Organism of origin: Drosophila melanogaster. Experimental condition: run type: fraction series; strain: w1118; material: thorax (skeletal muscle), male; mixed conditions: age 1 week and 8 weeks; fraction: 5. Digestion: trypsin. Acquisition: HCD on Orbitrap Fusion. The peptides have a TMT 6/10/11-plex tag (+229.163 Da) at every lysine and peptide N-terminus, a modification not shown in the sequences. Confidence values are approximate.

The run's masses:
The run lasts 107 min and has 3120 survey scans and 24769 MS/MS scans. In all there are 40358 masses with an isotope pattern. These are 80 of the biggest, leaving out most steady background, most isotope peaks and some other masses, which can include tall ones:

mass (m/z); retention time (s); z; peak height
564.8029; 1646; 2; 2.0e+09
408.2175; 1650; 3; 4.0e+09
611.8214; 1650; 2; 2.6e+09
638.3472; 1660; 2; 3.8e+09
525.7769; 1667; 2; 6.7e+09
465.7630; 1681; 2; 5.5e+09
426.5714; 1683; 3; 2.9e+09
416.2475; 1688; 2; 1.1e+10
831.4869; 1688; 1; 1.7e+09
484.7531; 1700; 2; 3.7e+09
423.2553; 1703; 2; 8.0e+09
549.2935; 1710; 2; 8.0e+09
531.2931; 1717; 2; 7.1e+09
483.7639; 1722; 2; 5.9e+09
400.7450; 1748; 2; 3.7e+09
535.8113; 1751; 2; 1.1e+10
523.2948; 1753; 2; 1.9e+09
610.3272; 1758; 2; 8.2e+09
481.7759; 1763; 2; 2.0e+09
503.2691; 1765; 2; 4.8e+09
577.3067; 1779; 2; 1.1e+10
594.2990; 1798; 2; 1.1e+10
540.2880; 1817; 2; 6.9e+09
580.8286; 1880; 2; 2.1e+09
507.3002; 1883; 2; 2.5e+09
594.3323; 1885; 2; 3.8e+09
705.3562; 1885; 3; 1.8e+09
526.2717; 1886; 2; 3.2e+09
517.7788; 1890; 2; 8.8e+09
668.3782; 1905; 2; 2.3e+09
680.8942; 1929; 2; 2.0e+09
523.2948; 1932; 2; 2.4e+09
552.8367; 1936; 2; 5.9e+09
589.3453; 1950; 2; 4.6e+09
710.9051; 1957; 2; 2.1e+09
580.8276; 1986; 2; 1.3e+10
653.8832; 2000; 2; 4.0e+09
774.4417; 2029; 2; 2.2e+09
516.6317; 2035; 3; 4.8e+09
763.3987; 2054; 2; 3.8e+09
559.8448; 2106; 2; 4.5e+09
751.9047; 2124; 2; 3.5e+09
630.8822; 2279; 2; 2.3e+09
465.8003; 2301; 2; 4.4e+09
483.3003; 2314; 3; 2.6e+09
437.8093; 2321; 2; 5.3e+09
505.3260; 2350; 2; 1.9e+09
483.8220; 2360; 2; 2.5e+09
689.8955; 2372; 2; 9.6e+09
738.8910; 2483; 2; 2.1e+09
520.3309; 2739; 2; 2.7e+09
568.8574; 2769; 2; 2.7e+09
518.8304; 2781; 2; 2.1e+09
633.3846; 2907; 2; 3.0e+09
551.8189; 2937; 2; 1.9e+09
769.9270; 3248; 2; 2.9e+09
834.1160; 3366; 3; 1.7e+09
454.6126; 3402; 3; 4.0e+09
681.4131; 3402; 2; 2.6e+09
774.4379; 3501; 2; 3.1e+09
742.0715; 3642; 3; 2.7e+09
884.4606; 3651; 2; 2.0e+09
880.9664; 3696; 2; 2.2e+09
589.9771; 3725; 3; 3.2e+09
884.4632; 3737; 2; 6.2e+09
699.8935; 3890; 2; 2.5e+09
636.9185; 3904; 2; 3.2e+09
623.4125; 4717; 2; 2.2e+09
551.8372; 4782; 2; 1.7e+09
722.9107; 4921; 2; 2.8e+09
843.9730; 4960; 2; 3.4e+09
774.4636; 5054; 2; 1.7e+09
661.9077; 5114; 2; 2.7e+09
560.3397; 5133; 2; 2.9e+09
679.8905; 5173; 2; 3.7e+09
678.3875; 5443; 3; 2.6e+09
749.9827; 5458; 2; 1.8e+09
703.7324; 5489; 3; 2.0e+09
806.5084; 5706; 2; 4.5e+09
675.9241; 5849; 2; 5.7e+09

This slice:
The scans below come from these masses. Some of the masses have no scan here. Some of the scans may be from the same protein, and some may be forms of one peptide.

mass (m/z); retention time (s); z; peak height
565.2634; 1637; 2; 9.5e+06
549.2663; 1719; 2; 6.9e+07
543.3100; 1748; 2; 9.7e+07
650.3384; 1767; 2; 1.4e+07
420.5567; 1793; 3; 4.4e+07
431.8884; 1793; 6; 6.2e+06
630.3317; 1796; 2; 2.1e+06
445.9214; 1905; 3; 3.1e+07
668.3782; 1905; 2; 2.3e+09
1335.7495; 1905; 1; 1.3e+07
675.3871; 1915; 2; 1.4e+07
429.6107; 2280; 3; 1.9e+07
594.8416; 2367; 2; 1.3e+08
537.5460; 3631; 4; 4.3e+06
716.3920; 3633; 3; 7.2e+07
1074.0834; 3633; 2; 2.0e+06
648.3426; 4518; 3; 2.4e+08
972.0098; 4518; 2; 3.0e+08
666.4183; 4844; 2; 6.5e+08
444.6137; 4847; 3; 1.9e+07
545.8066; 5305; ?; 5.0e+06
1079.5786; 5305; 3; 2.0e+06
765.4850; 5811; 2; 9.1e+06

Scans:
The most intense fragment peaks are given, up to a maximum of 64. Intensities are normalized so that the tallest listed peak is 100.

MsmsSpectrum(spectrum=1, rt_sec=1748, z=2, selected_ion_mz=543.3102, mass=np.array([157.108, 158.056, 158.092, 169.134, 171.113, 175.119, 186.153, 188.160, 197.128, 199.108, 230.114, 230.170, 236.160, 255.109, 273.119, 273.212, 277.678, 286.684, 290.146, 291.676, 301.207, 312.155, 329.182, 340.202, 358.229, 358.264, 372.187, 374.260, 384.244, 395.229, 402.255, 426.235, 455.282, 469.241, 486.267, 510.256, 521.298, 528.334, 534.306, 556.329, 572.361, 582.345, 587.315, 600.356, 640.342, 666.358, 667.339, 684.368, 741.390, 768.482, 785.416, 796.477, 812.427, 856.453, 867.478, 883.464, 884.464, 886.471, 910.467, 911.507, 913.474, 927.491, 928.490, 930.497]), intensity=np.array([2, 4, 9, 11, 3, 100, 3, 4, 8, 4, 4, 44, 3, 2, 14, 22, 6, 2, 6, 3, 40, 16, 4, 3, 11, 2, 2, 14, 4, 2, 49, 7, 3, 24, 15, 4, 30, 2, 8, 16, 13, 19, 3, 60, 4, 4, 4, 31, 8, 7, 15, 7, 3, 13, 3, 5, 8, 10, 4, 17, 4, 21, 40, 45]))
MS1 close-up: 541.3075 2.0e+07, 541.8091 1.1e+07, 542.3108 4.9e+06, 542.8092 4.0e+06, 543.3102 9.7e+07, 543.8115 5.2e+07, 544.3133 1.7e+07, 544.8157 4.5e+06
Peptide candidates:
1) ATPTPVDR: very high
Peak identities: y1 175.119, y2 290.146, y4 486.267, y5 587.315, y6 684.368, y7 785.416, b1 301.207, b2 402.255, b4 600.356, b6 796.477, b7 911.507, y1-H2O 157.108, y1-NH3 158.092, y2-NH3 273.119, y3-NH3 372.187, y4-NH3 469.241, y6-H2O 666.358, y6-NH3 667.339, b2-H2O 384.244, b4-H2O 582.345, a1 273.212, a2 374.260, a4 572.361, a6 768.482, precursor-H2O^2 534.306, int. PV-CO 169.134, int. TP-CO 171.113, int. PV 197.128, int. TP 199.108, int. PVD 312.155, int. PTPV 395.229, int. PTPVD 510.256, tag ion 230.170

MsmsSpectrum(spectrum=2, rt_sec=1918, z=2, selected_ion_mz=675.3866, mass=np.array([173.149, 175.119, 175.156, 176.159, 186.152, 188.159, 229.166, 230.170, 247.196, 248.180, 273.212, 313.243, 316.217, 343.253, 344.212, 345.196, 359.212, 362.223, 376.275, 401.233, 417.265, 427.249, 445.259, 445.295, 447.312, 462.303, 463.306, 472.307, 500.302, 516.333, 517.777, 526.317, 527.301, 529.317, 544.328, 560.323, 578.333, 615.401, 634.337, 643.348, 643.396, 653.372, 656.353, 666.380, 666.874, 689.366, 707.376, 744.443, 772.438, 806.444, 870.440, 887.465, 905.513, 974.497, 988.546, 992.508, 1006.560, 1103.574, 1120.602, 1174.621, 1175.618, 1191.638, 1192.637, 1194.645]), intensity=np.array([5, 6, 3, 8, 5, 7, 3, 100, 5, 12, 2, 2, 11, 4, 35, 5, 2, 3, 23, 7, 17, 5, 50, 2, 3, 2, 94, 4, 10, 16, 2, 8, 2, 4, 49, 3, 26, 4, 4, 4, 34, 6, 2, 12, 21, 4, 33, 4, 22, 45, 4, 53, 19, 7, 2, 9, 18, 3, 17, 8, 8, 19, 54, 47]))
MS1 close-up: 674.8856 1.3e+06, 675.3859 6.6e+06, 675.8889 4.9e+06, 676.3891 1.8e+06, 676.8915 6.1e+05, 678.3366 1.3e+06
Peptide candidates:
1) NTVVEDSK: very high
Peak identities: y1 376.275, y2 463.306, y3 578.333, y4 707.376, y5 806.444, y6 905.513, y7 1006.560, b1 344.212, b2 445.259, b3 544.328, b4 643.396, b5 772.438, b6 887.465, b7 974.497, y2-H2O 445.295, y3-H2O 560.323, y4-H2O 689.366, y7-H2O 988.546, b2-H2O 427.249, b3-H2O 526.317, b3-NH3 527.301, b6-NH3 870.440, a1 316.217, a2 417.265, a3 516.333, a4 615.401, a5 744.443, precursor-H2O^2 666.380, precursor-NH3^2 666.874, tag ion 230.170

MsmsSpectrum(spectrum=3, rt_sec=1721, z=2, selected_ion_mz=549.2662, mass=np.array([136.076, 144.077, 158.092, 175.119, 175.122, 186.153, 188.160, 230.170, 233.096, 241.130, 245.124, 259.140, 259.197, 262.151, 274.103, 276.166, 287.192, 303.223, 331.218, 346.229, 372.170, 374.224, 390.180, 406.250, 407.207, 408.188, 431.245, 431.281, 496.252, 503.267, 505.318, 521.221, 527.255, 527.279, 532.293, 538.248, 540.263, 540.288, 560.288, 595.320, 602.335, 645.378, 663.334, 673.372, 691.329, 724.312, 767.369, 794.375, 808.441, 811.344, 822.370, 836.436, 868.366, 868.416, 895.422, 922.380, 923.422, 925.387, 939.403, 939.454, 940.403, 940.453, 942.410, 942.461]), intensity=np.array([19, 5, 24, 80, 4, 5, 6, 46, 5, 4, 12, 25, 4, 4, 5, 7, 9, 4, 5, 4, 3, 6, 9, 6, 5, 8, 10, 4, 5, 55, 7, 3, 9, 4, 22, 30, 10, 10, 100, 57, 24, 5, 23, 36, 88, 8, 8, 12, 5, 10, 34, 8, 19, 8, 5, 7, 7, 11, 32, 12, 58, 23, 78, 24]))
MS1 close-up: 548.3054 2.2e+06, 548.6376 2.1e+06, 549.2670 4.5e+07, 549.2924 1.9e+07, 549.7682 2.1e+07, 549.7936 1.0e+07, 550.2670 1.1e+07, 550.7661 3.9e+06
Peptide candidates:
1) GSGEMMTR: very high
Peak identities: y1 175.119, y2 276.166, y3 407.207, y4 538.248, y6 724.312, y7 811.344, b1 287.192, b2 374.224, b3 431.245, b4 560.288, b5 691.329, b6 822.370, b7 923.422, y1-NH3 158.092, y2-NH3 259.140, y3-NH3 390.180, y4-NH3 521.221, a1 259.197, a2 346.229, a4 532.293, a5 663.334, a6 794.375, a7 895.422, precursor-H2O^2 540.263, int. SGE 274.103, tag ion 230.170
Apparently also in the isolation window: TGDVAYSR, charge 2, m/z 549.29; its peaks: y2 262.151, y4 496.252, b3 503.267, y5 595.320, b4 602.335, b5 673.372, y7 767.369, b6 836.436

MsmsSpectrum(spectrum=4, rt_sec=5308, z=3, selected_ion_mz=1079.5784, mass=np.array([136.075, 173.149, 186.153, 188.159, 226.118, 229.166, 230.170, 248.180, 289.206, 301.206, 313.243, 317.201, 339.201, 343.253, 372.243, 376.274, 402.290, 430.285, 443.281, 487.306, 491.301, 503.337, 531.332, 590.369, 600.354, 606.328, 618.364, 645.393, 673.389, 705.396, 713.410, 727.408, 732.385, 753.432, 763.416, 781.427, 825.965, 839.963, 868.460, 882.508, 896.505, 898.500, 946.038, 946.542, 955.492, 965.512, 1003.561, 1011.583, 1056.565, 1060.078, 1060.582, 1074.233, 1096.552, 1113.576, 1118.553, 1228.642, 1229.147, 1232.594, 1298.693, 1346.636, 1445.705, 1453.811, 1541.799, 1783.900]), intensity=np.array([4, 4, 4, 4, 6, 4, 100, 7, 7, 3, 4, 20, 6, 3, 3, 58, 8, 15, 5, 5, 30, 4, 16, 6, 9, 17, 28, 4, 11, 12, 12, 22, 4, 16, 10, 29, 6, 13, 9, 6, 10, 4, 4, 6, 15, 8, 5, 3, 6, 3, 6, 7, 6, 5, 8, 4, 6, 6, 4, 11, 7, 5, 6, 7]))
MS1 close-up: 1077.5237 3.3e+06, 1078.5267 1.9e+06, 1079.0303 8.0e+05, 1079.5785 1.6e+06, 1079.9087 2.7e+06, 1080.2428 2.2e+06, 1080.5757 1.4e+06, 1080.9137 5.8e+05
Peptide candidates:
1) SLTSYPSMKPQLVNNYSYVDDK: very high
Peak identities: y1 376.274, y2 491.301, y3 606.328, y4 705.396, y5 868.460, y6 955.492, y7 1118.553, y8 1232.594, y9 1346.636, y10 1445.705, y13 1783.900, y17^2 1228.642, b1 317.201, b2 430.285, b3 531.332, b4 618.364, b5 781.427, b7 965.512, b8 1096.552, b9 1453.811, b9^2 727.408, b11^2 839.963, b12^2 896.505, b13^2 946.038, b15^2 1060.078, b4-H2O 600.354, b5-H2O 763.416, a1 289.206, a2 402.290, a3 503.337, a4 590.369, a5 753.432, int. PQ 226.118, int. PQL 339.201, int. PSMK 673.389, int. PSMKPQ 898.500, Y immonium 136.075, tag ion 230.170, b13^2 iso1 946.542, b15^2 iso1 1060.582, y17^2 iso1 1229.147

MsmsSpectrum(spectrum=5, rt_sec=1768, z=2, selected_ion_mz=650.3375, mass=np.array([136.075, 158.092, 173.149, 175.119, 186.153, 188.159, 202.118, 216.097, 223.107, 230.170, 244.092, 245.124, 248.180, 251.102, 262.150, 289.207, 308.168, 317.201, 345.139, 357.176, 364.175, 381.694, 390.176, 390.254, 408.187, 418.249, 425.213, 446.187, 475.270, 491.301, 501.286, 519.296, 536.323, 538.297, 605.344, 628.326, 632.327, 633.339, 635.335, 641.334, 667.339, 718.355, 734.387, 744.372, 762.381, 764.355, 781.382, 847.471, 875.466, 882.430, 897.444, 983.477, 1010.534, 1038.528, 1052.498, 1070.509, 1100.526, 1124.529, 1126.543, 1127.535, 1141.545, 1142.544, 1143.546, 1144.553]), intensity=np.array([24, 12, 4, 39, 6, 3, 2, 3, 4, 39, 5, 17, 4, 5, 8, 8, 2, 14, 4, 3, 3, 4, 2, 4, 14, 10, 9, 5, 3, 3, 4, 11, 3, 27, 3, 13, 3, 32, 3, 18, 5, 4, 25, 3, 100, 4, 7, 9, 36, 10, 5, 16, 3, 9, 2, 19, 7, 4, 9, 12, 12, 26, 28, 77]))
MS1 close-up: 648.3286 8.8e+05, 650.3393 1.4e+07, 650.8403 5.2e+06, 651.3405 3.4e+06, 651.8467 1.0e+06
Peptide candidates:
1) STTNEIYSR: very high
Peak identities: y1 175.119, y2 262.150, y3 425.213, y4 538.297, y5 667.339, y6 781.382, y7 882.430, y8 983.477, b1 317.201, b2 418.249, b3 519.296, b4 633.339, b5 762.381, b6 875.466, b7 1038.528, y1-NH3 158.092, y2-NH3 245.124, y3-NH3 408.187, y6-NH3 764.355, b3-H2O 501.286, b5-H2O 744.372, a1 289.207, a2 390.254, a3 491.301, a4 605.344, a5 734.387, a6 847.471, a7 1010.534, precursor-H2O^2 641.334, int. TN 216.097, int. YS-CO 223.107, int. NE 244.092, int. YS 251.102, int. TNE 345.139, int. NEI 357.176, int. TTNE 446.187, Y immonium 136.075, tag ion 230.170

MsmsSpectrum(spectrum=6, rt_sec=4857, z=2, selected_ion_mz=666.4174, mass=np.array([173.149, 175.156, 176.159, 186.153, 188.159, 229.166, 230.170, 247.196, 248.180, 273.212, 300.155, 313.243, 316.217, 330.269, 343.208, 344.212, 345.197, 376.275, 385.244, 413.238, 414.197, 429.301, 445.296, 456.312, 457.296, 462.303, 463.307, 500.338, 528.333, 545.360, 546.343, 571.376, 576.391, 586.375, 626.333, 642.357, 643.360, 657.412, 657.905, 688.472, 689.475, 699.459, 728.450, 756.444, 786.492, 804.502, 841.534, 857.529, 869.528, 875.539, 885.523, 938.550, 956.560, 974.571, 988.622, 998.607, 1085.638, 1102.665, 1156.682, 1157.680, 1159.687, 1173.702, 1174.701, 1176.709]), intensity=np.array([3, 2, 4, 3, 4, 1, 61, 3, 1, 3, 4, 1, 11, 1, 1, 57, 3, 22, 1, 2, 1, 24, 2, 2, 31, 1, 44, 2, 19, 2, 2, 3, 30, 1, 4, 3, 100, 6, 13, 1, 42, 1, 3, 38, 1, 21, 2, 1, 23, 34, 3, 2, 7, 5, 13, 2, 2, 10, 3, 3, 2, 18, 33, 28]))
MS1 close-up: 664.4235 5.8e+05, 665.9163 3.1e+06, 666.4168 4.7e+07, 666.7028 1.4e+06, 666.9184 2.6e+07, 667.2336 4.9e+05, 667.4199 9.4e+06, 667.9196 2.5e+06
Peptide candidates:
1) NIADIISK: very high
Peak identities: y1 376.275, y2 463.307, y3 576.391, y4 689.475, y5 804.502, y6 875.539, y7 988.622, b1 344.212, b2 457.296, b3 528.333, b4 643.360, b5 756.444, b6 869.528, b7 956.560, y2-H2O 445.296, y5-H2O 786.492, y6-H2O 857.529, b4-NH3 626.333, b7-H2O 938.550, a1 316.217, a2 429.301, a3 500.338, a5 728.450, a6 841.534, precursor-H2O^2 657.412, precursor-NH3^2 657.905, int. IAD 300.155, int. IADI 413.238, tag ion 230.170

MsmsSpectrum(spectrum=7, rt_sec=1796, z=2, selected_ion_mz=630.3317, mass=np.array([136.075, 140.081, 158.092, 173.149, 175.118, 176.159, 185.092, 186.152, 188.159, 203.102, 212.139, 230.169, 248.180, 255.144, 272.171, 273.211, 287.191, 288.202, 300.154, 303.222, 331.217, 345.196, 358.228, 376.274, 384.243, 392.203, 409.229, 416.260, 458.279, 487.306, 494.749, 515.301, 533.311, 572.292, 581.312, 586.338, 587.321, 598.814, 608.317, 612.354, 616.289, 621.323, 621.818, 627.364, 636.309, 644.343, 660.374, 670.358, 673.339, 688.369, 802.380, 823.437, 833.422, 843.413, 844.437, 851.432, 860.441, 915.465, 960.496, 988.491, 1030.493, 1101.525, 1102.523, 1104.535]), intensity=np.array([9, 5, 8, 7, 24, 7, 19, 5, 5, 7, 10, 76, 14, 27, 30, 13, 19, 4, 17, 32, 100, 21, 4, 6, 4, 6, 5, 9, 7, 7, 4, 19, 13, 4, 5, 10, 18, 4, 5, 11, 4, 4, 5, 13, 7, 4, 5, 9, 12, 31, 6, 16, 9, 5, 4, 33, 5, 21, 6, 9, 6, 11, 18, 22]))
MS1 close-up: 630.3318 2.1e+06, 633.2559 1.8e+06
Peptide candidates:
1) DLETYHPR: very high
Peak identities: y1 175.118, y2 272.171, y3 409.229, y4 572.292, y5 673.339, y6 802.380, y7 915.465, b1 345.196, b2 458.279, b3 587.321, b4 688.369, b5 851.432, b6 988.491, b6^2 494.749, y1-NH3 158.092, y2-NH3 255.144, y3-NH3 392.203, b4-H2O 670.358, b5-H2O 833.422, a4 660.374, a5 823.437, a6 960.496, precursor-H2O^2 621.323, precursor-NH3^2 621.818, Y immonium 136.075, tag ion 230.169

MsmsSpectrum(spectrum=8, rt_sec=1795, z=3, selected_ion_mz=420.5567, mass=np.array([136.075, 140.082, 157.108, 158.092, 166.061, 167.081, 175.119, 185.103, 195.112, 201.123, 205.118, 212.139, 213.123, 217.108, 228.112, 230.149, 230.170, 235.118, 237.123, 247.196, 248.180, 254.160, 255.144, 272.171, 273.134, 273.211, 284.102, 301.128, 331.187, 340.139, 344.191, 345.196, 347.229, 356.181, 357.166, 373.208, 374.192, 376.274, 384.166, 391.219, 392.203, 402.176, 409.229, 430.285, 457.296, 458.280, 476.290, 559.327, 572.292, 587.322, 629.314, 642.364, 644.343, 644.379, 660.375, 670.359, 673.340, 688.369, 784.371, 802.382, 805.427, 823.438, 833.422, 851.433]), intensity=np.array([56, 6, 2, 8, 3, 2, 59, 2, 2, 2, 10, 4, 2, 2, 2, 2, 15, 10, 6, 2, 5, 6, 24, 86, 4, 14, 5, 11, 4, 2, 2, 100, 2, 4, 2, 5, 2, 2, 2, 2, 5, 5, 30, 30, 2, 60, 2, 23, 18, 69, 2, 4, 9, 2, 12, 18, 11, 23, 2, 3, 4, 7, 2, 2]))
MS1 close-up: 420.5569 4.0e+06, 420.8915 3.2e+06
Same neutral mass as scan 7, at another charge and at about the same time. Shared peaks include that scan's b4, b5, y1, y2, y3, y4, y5 and y6.
Peptide candidates:
1) DLETYHPR: very high
Peak identities: y1 175.119, y2 272.171, y3 409.229, y3^2 205.118, y4 572.292, y5 673.340, y6 802.382, b1 345.196, b2 458.280, b3 587.322, b4 688.369, b5 851.433, y1-H2O 157.108, y1-NH3 158.092, y2-H2O 254.160, y2-NH3 255.144, y3-H2O 391.219, y3-NH3 392.203, y6-H2O 784.371, b4-H2O 670.359, b5-H2O 833.422, a2 430.285, a3 559.327, a4 660.375, a5 823.438, int. HP 235.118, int. YH-CO 273.134, int. YH 301.128, int. TYH-H2O 384.166, int. TYH 402.176, Y immonium 136.075, tag ion 230.170

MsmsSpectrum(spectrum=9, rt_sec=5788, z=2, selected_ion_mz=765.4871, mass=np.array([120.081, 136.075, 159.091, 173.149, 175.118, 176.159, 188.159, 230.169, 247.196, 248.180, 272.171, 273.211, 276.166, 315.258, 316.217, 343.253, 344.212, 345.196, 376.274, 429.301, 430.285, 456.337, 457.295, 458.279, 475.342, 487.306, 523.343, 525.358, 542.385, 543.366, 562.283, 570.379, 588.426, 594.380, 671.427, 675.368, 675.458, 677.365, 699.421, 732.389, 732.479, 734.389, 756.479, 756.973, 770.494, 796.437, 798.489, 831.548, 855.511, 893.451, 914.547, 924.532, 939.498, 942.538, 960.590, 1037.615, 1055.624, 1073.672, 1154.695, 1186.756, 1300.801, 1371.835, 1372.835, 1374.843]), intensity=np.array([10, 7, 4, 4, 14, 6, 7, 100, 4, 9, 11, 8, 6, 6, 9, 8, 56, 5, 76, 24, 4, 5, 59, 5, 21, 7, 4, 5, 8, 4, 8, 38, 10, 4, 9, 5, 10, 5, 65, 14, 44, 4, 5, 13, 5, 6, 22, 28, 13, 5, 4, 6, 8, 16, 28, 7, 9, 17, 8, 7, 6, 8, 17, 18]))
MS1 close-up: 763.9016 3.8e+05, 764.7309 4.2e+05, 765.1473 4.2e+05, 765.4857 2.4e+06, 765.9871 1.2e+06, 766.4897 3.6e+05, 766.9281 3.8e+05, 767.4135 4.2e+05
Peptide candidates:
1) NLIEVGSLVK: very high
Peak identities: y1 376.274, y2 475.342, y3 588.426, y4 675.458, y5 732.479, y6 831.548, y7 960.590, y8 1073.672, y9 1186.756, b1 344.212, b2 457.295, b3 570.379, b4 699.421, b5 798.489, b6 855.511, b7 942.538, b8 1055.624, b9 1154.695, b7-H2O 924.532, b8-H2O 1037.615, a1 316.217, a2 429.301, a3 542.385, a4 671.427, a5 770.494, a7 914.547, precursor-H2O^2 756.479, precursor-NH3^2 756.973, tag ion 230.169

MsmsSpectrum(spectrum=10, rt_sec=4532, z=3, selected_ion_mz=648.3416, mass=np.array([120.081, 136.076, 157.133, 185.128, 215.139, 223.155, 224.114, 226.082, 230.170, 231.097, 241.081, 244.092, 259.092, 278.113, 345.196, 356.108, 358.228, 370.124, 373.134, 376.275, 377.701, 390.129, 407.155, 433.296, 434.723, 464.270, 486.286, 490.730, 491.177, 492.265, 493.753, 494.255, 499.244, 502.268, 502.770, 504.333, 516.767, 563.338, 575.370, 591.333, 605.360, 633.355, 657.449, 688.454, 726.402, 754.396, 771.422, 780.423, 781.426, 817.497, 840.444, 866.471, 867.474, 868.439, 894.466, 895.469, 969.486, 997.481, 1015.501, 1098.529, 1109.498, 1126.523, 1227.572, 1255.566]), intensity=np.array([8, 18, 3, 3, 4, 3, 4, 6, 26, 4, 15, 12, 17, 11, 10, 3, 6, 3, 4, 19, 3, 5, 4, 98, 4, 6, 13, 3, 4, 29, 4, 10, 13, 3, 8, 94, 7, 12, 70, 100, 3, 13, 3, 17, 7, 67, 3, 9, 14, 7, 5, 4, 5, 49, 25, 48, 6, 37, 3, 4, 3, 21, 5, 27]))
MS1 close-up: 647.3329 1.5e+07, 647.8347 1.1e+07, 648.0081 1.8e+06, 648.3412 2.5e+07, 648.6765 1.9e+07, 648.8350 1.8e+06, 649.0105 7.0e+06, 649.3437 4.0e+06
Peptide candidates:
1) DFVYNEEELAAGK: very high
Peak identities: y1 376.275, y2 433.296, y3 504.333, y4 575.370, y5 688.454, y6 817.497, b1 345.196, b2 492.265, b3 591.333, b4 754.396, b5 868.439, b6 997.481, b7 1126.523, b8 1255.566, b7-NH3 1109.498, a2 464.270, a3 563.338, a4 726.402, a5 840.444, a6 969.486, a7 1098.529, a8 1227.572, int. LA-CO 157.133, int. LA 185.128, int. NE-H2O 226.082, int. EE-CO 231.097, int. EE-H2O 241.081, int. NE 244.092, int. EE 259.092, int. YN 278.113, int. NEE 373.134, int. YNE 407.155, F immonium 120.081, Y immonium 136.076, tag ion 230.170

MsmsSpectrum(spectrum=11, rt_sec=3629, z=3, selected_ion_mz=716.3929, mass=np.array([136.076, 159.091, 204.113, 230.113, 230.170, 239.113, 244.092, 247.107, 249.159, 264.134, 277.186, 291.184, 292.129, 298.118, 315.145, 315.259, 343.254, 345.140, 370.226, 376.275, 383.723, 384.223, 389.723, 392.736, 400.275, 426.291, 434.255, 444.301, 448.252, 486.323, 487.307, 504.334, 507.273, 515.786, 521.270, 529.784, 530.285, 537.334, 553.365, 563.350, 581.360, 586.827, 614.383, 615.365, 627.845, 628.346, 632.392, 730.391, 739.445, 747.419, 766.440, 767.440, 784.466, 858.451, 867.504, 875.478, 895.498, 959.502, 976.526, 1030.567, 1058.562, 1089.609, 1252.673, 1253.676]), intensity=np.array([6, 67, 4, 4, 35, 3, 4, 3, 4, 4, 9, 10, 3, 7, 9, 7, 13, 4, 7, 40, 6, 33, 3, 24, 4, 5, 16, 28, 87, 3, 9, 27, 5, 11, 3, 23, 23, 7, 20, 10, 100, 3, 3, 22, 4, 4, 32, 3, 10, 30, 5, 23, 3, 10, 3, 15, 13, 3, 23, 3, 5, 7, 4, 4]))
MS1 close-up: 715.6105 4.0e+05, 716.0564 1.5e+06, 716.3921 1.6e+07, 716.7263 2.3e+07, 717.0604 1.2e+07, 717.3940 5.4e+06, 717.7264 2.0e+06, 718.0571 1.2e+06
Peptide candidates:
1) ITHWQYLTQDQQK: very high
Peak identities: y1 376.275, y2 504.334, y3 632.392, y4 747.419, y5 875.478, y6 976.526, y7 1089.609, y8 1252.673, b1 343.254, b2 444.301, b3 581.360, b3^2 291.184, b4 767.440, b4^2 384.223, b5 895.498, b5^2 448.252, b6 1058.562, b6^2 529.784, y2-H2O 486.323, y2-NH3 487.307, y3-H2O 614.383, y3-NH3 615.365, y4-NH3 730.391, y5-NH3 858.451, y6-NH3 959.502, b2-H2O 426.291, b3-H2O 563.350, b6-NH3^2 521.270, b8-H2O^2 627.845, a1 315.259, a3 553.365, a4 739.445, a5 867.504, a6 1030.567, int. TQ 230.113, int. TH 239.113, int. QD 244.092, int. QY-CO 264.134, int. QY 292.129, int. WQ 315.145, int. TQD 345.140, Y immonium 136.076, W immonium 159.091, tag ion 230.170, b6^2 iso1 530.285, b8-H2O^2 iso1 628.346, y8 iso1 1253.676

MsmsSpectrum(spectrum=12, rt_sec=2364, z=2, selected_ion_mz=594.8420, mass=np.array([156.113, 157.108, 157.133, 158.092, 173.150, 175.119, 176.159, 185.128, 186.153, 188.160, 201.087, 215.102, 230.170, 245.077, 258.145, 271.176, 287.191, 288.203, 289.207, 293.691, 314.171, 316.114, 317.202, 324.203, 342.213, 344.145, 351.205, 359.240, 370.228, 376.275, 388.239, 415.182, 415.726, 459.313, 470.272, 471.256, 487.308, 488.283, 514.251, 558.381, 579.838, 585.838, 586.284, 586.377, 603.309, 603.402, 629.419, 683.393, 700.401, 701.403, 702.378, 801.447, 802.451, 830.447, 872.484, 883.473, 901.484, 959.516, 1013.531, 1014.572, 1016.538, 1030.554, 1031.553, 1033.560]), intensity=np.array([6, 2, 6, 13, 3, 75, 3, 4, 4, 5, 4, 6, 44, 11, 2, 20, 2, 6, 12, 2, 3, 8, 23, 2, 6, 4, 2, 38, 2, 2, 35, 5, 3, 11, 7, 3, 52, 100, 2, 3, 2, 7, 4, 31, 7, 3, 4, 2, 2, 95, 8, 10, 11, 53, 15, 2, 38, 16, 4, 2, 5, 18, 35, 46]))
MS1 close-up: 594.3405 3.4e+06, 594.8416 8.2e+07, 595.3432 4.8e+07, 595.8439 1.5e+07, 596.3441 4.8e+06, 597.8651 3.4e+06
Peptide candidates:
1) SAVVDEAIR: very high
Peak identities: y1 175.119, y2 288.203, y3 359.240, y4 488.283, y5 603.309, y6 702.378, y7 801.447, y8 872.484, b1 317.202, b2 388.239, b3 487.308, b4 586.377, b5 701.403, b6 830.447, b7 901.484, b8 1014.572, y1-H2O 157.108, y1-NH3 158.092, y2-NH3 271.176, y3-NH3 342.213, y4-H2O 470.272, y4-NH3 471.256, y5-NH3 586.284, b2-H2O 370.228, b5-H2O 683.393, b7-H2O 883.473, a1 289.207, a3 459.313, a4 558.381, a6 802.451, precursor-H2O^2 585.838, int. AI-CO 157.133, int. AI 185.128, int. EA 201.087, int. VD 215.102, int. DE 245.077, int. VVD 314.171, int. DEA 316.114, int. VDE 344.145, int. VDEA 415.182, tag ion 230.170

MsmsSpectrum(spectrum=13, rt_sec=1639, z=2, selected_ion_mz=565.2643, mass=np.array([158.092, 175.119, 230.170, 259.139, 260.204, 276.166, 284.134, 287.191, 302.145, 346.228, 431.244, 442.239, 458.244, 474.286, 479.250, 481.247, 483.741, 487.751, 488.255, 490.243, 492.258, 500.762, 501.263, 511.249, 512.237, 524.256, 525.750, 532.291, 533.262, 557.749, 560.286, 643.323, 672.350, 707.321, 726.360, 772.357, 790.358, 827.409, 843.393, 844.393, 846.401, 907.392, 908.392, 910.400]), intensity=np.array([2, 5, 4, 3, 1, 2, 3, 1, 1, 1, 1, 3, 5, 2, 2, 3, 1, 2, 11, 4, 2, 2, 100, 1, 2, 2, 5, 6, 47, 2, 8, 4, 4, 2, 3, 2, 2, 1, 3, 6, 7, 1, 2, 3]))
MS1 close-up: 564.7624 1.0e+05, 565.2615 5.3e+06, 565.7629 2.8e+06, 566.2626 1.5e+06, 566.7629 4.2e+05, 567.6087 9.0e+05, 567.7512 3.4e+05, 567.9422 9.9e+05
Relative to scan 3, this peptide measures about 32.00 Da heavier. Shared peaks include that scan's b1, b3, b4, y1 and y2.
Peptide candidates:
1) GSGEM(+15.99)M(+15.99)TR: high
Peak identities: y1 175.119, y2 276.166, b1 287.191, b3 431.244, b4 560.286, b5 707.321, y1-NH3 158.092, y2-NH3 259.139, b5-CH4SO 643.323, b6-CH4SO 790.358, a2 346.228, a4 532.291, precursor-CH4SO^2 533.262, tag ion 230.170

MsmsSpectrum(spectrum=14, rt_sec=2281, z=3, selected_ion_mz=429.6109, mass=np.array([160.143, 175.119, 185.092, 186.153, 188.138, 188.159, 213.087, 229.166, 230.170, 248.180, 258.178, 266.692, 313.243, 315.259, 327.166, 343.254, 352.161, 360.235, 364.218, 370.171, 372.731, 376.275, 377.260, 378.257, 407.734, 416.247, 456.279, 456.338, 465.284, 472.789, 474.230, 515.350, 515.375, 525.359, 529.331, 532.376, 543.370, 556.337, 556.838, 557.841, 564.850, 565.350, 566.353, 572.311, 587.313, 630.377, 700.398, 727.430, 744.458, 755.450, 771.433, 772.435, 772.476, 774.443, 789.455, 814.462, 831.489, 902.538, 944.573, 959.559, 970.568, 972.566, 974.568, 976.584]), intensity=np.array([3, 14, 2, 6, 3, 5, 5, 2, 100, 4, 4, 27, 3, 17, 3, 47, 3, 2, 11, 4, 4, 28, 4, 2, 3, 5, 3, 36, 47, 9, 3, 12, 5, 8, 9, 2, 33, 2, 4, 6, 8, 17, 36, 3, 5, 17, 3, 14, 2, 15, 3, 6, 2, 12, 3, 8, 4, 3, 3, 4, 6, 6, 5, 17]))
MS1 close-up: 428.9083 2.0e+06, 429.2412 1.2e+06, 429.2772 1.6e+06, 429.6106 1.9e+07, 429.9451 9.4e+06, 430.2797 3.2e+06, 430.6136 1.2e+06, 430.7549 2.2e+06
Peptide candidates:
1) LISPDRK: very high
Peak identities: y1 376.275, y2 532.376, y2^2 266.692, y4 744.458, y4^2 372.731, y5 831.489, y5^2 416.247, y6 944.573, y6^2 472.789, b1 343.254, b2 456.338, b3 543.370, b5 755.450, b6^2 456.279, y2-NH3 515.350, y2-NH3^2 258.178, y3-NH3 630.377, y4-NH3 727.430, y4-NH3^2 364.218, y5-NH3 814.462, y5-NH3^2 407.734, b3-H2O 525.359, a1 315.259, a3 515.375, int. SP 185.092, int. PD 213.087, tag ion 230.170

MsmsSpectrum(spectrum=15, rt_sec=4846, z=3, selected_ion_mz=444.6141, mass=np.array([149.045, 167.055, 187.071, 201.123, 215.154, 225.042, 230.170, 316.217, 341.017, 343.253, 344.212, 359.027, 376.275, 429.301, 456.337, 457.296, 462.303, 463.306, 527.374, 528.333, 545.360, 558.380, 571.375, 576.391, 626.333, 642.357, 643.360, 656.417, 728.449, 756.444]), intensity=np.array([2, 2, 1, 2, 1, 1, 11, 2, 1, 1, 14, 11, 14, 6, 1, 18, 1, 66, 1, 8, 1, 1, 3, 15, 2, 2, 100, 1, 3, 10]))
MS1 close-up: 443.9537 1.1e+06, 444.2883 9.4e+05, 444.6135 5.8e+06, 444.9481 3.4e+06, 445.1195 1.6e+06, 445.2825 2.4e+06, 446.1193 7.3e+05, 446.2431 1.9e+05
The same neutral mass as scan 6, in a different charge state and at about the same time. Recurring here: scan 6's b1, b2, b3, b4, b5, y1, y2 and y3.
Peptide candidates:
1) NIADIISK: very high
Peak identities: y1 376.275, y2 463.306, y3 576.391, b1 344.212, b2 457.296, b3 528.333, b4 643.360, b5 756.444, y3-H2O 558.380, b4-NH3 626.333, a1 316.217, a2 429.301, a5 728.449, int. AD 187.071, int. IS 201.123, tag ion 230.170

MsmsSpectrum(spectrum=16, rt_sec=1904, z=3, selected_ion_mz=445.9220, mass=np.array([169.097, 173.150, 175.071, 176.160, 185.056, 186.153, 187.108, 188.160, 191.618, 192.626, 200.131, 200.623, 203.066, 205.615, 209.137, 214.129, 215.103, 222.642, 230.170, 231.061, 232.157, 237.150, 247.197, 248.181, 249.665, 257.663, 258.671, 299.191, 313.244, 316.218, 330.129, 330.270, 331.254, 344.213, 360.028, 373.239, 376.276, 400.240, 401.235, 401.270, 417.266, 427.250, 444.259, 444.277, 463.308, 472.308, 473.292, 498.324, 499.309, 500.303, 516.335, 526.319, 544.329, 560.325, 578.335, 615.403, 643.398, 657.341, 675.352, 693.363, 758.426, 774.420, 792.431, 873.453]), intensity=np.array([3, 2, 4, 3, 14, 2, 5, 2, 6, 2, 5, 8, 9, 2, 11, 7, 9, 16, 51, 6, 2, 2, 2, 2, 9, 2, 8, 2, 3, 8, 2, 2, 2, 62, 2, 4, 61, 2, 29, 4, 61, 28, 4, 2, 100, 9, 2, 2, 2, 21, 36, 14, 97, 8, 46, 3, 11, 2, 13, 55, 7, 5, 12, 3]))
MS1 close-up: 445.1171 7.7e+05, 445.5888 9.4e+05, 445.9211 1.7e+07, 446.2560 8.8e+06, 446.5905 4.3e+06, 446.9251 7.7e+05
Peptide candidates:
1) NTVVDDSK: very high
Peak identities: y1 376.276, y2 463.308, y2^2 232.157, y3 578.335, y4 693.363, y5 792.431, b1 344.213, b3 544.329, b4 643.398, b5 758.426, b6 873.453, y3-H2O 560.325, y4-H2O 675.352, y5-H2O 774.420, b2-H2O 427.250, b3-H2O 526.319, a1 316.218, a2 417.266, a3 516.335, a4 615.403, int. DS-CO 175.071, int. DS-H2O 185.056, int. VD-CO 187.108, int. DS 203.066, int. VD 215.103, int. DD 231.061, int. VDD 330.129, tag ion 230.170

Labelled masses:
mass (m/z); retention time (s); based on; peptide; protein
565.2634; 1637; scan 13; GSGEM(+15.99)M(+15.99)TR; Opa1
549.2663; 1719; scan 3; GSGEMMTR; Opa1
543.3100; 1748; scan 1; ATPTPVDR; MnM
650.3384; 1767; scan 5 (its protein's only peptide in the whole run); STTNEIYSR; Aminopeptidase (Q8SWX4) (rests on one peptide)
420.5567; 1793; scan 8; DLETYHPR; MnM
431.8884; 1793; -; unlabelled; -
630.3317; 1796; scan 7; DLETYHPR; MnM
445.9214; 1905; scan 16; NTVVDDSK; a variant or close relative of 14-3-3zeta
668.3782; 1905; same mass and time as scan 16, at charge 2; NTVVDDSK; a variant or close relative of 14-3-3zeta
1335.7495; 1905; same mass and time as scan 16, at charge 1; NTVVDDSK; a variant or close relative of 14-3-3zeta
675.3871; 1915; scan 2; NTVVEDSK; a variant or close relative of 14-3-3zeta
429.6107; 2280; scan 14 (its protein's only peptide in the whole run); LISPDRK; plx (rests on one peptide)
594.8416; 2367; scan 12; SAVVDEAIR; Opa1
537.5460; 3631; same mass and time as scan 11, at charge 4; ITHWQYLTQDQQK; Opa1
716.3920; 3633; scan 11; ITHWQYLTQDQQK; Opa1
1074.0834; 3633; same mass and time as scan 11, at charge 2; ITHWQYLTQDQQK; Opa1
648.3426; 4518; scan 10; DFVYNEEELAAGK; Vha44
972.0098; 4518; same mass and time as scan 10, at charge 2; DFVYNEEELAAGK; Vha44
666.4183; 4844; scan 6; NIADIISK; Vha44
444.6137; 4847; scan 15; NIADIISK; Vha44
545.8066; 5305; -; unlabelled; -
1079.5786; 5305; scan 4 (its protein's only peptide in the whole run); SLTSYPSMKPQLVNNYSYVDDK; dj-1beta (rests on one peptide)
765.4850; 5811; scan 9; NLIEVGSLVK; Opa1

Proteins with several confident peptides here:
- Scans 1, 7 and 8: 2 peptides of Myomesin and myosin binding protein (MnM, Q9VZT8). These scans cover residues 83-90 and 993-1000 of its 1443 residues.
- Scans 2 and 16: 2 peptides of 14-3-3 protein zeta (14-3-3zeta, P29310) or of its close relatives.
- Scans 3, 9, 11, 12 and 13: 4 peptides of Dynamin-like GTPase OPA1, mitochondrial (Opa1, A1Z9N0). These scans cover residues 140-149, 328-335, 714-722 and 787-799 of its 972 residues.
- Scans 6, 10 and 15: 2 peptides of V-type proton ATPase subunit C (Vha44, Q9V7N5). These scans cover residues 569-576 and 699-711 of its 836 residues.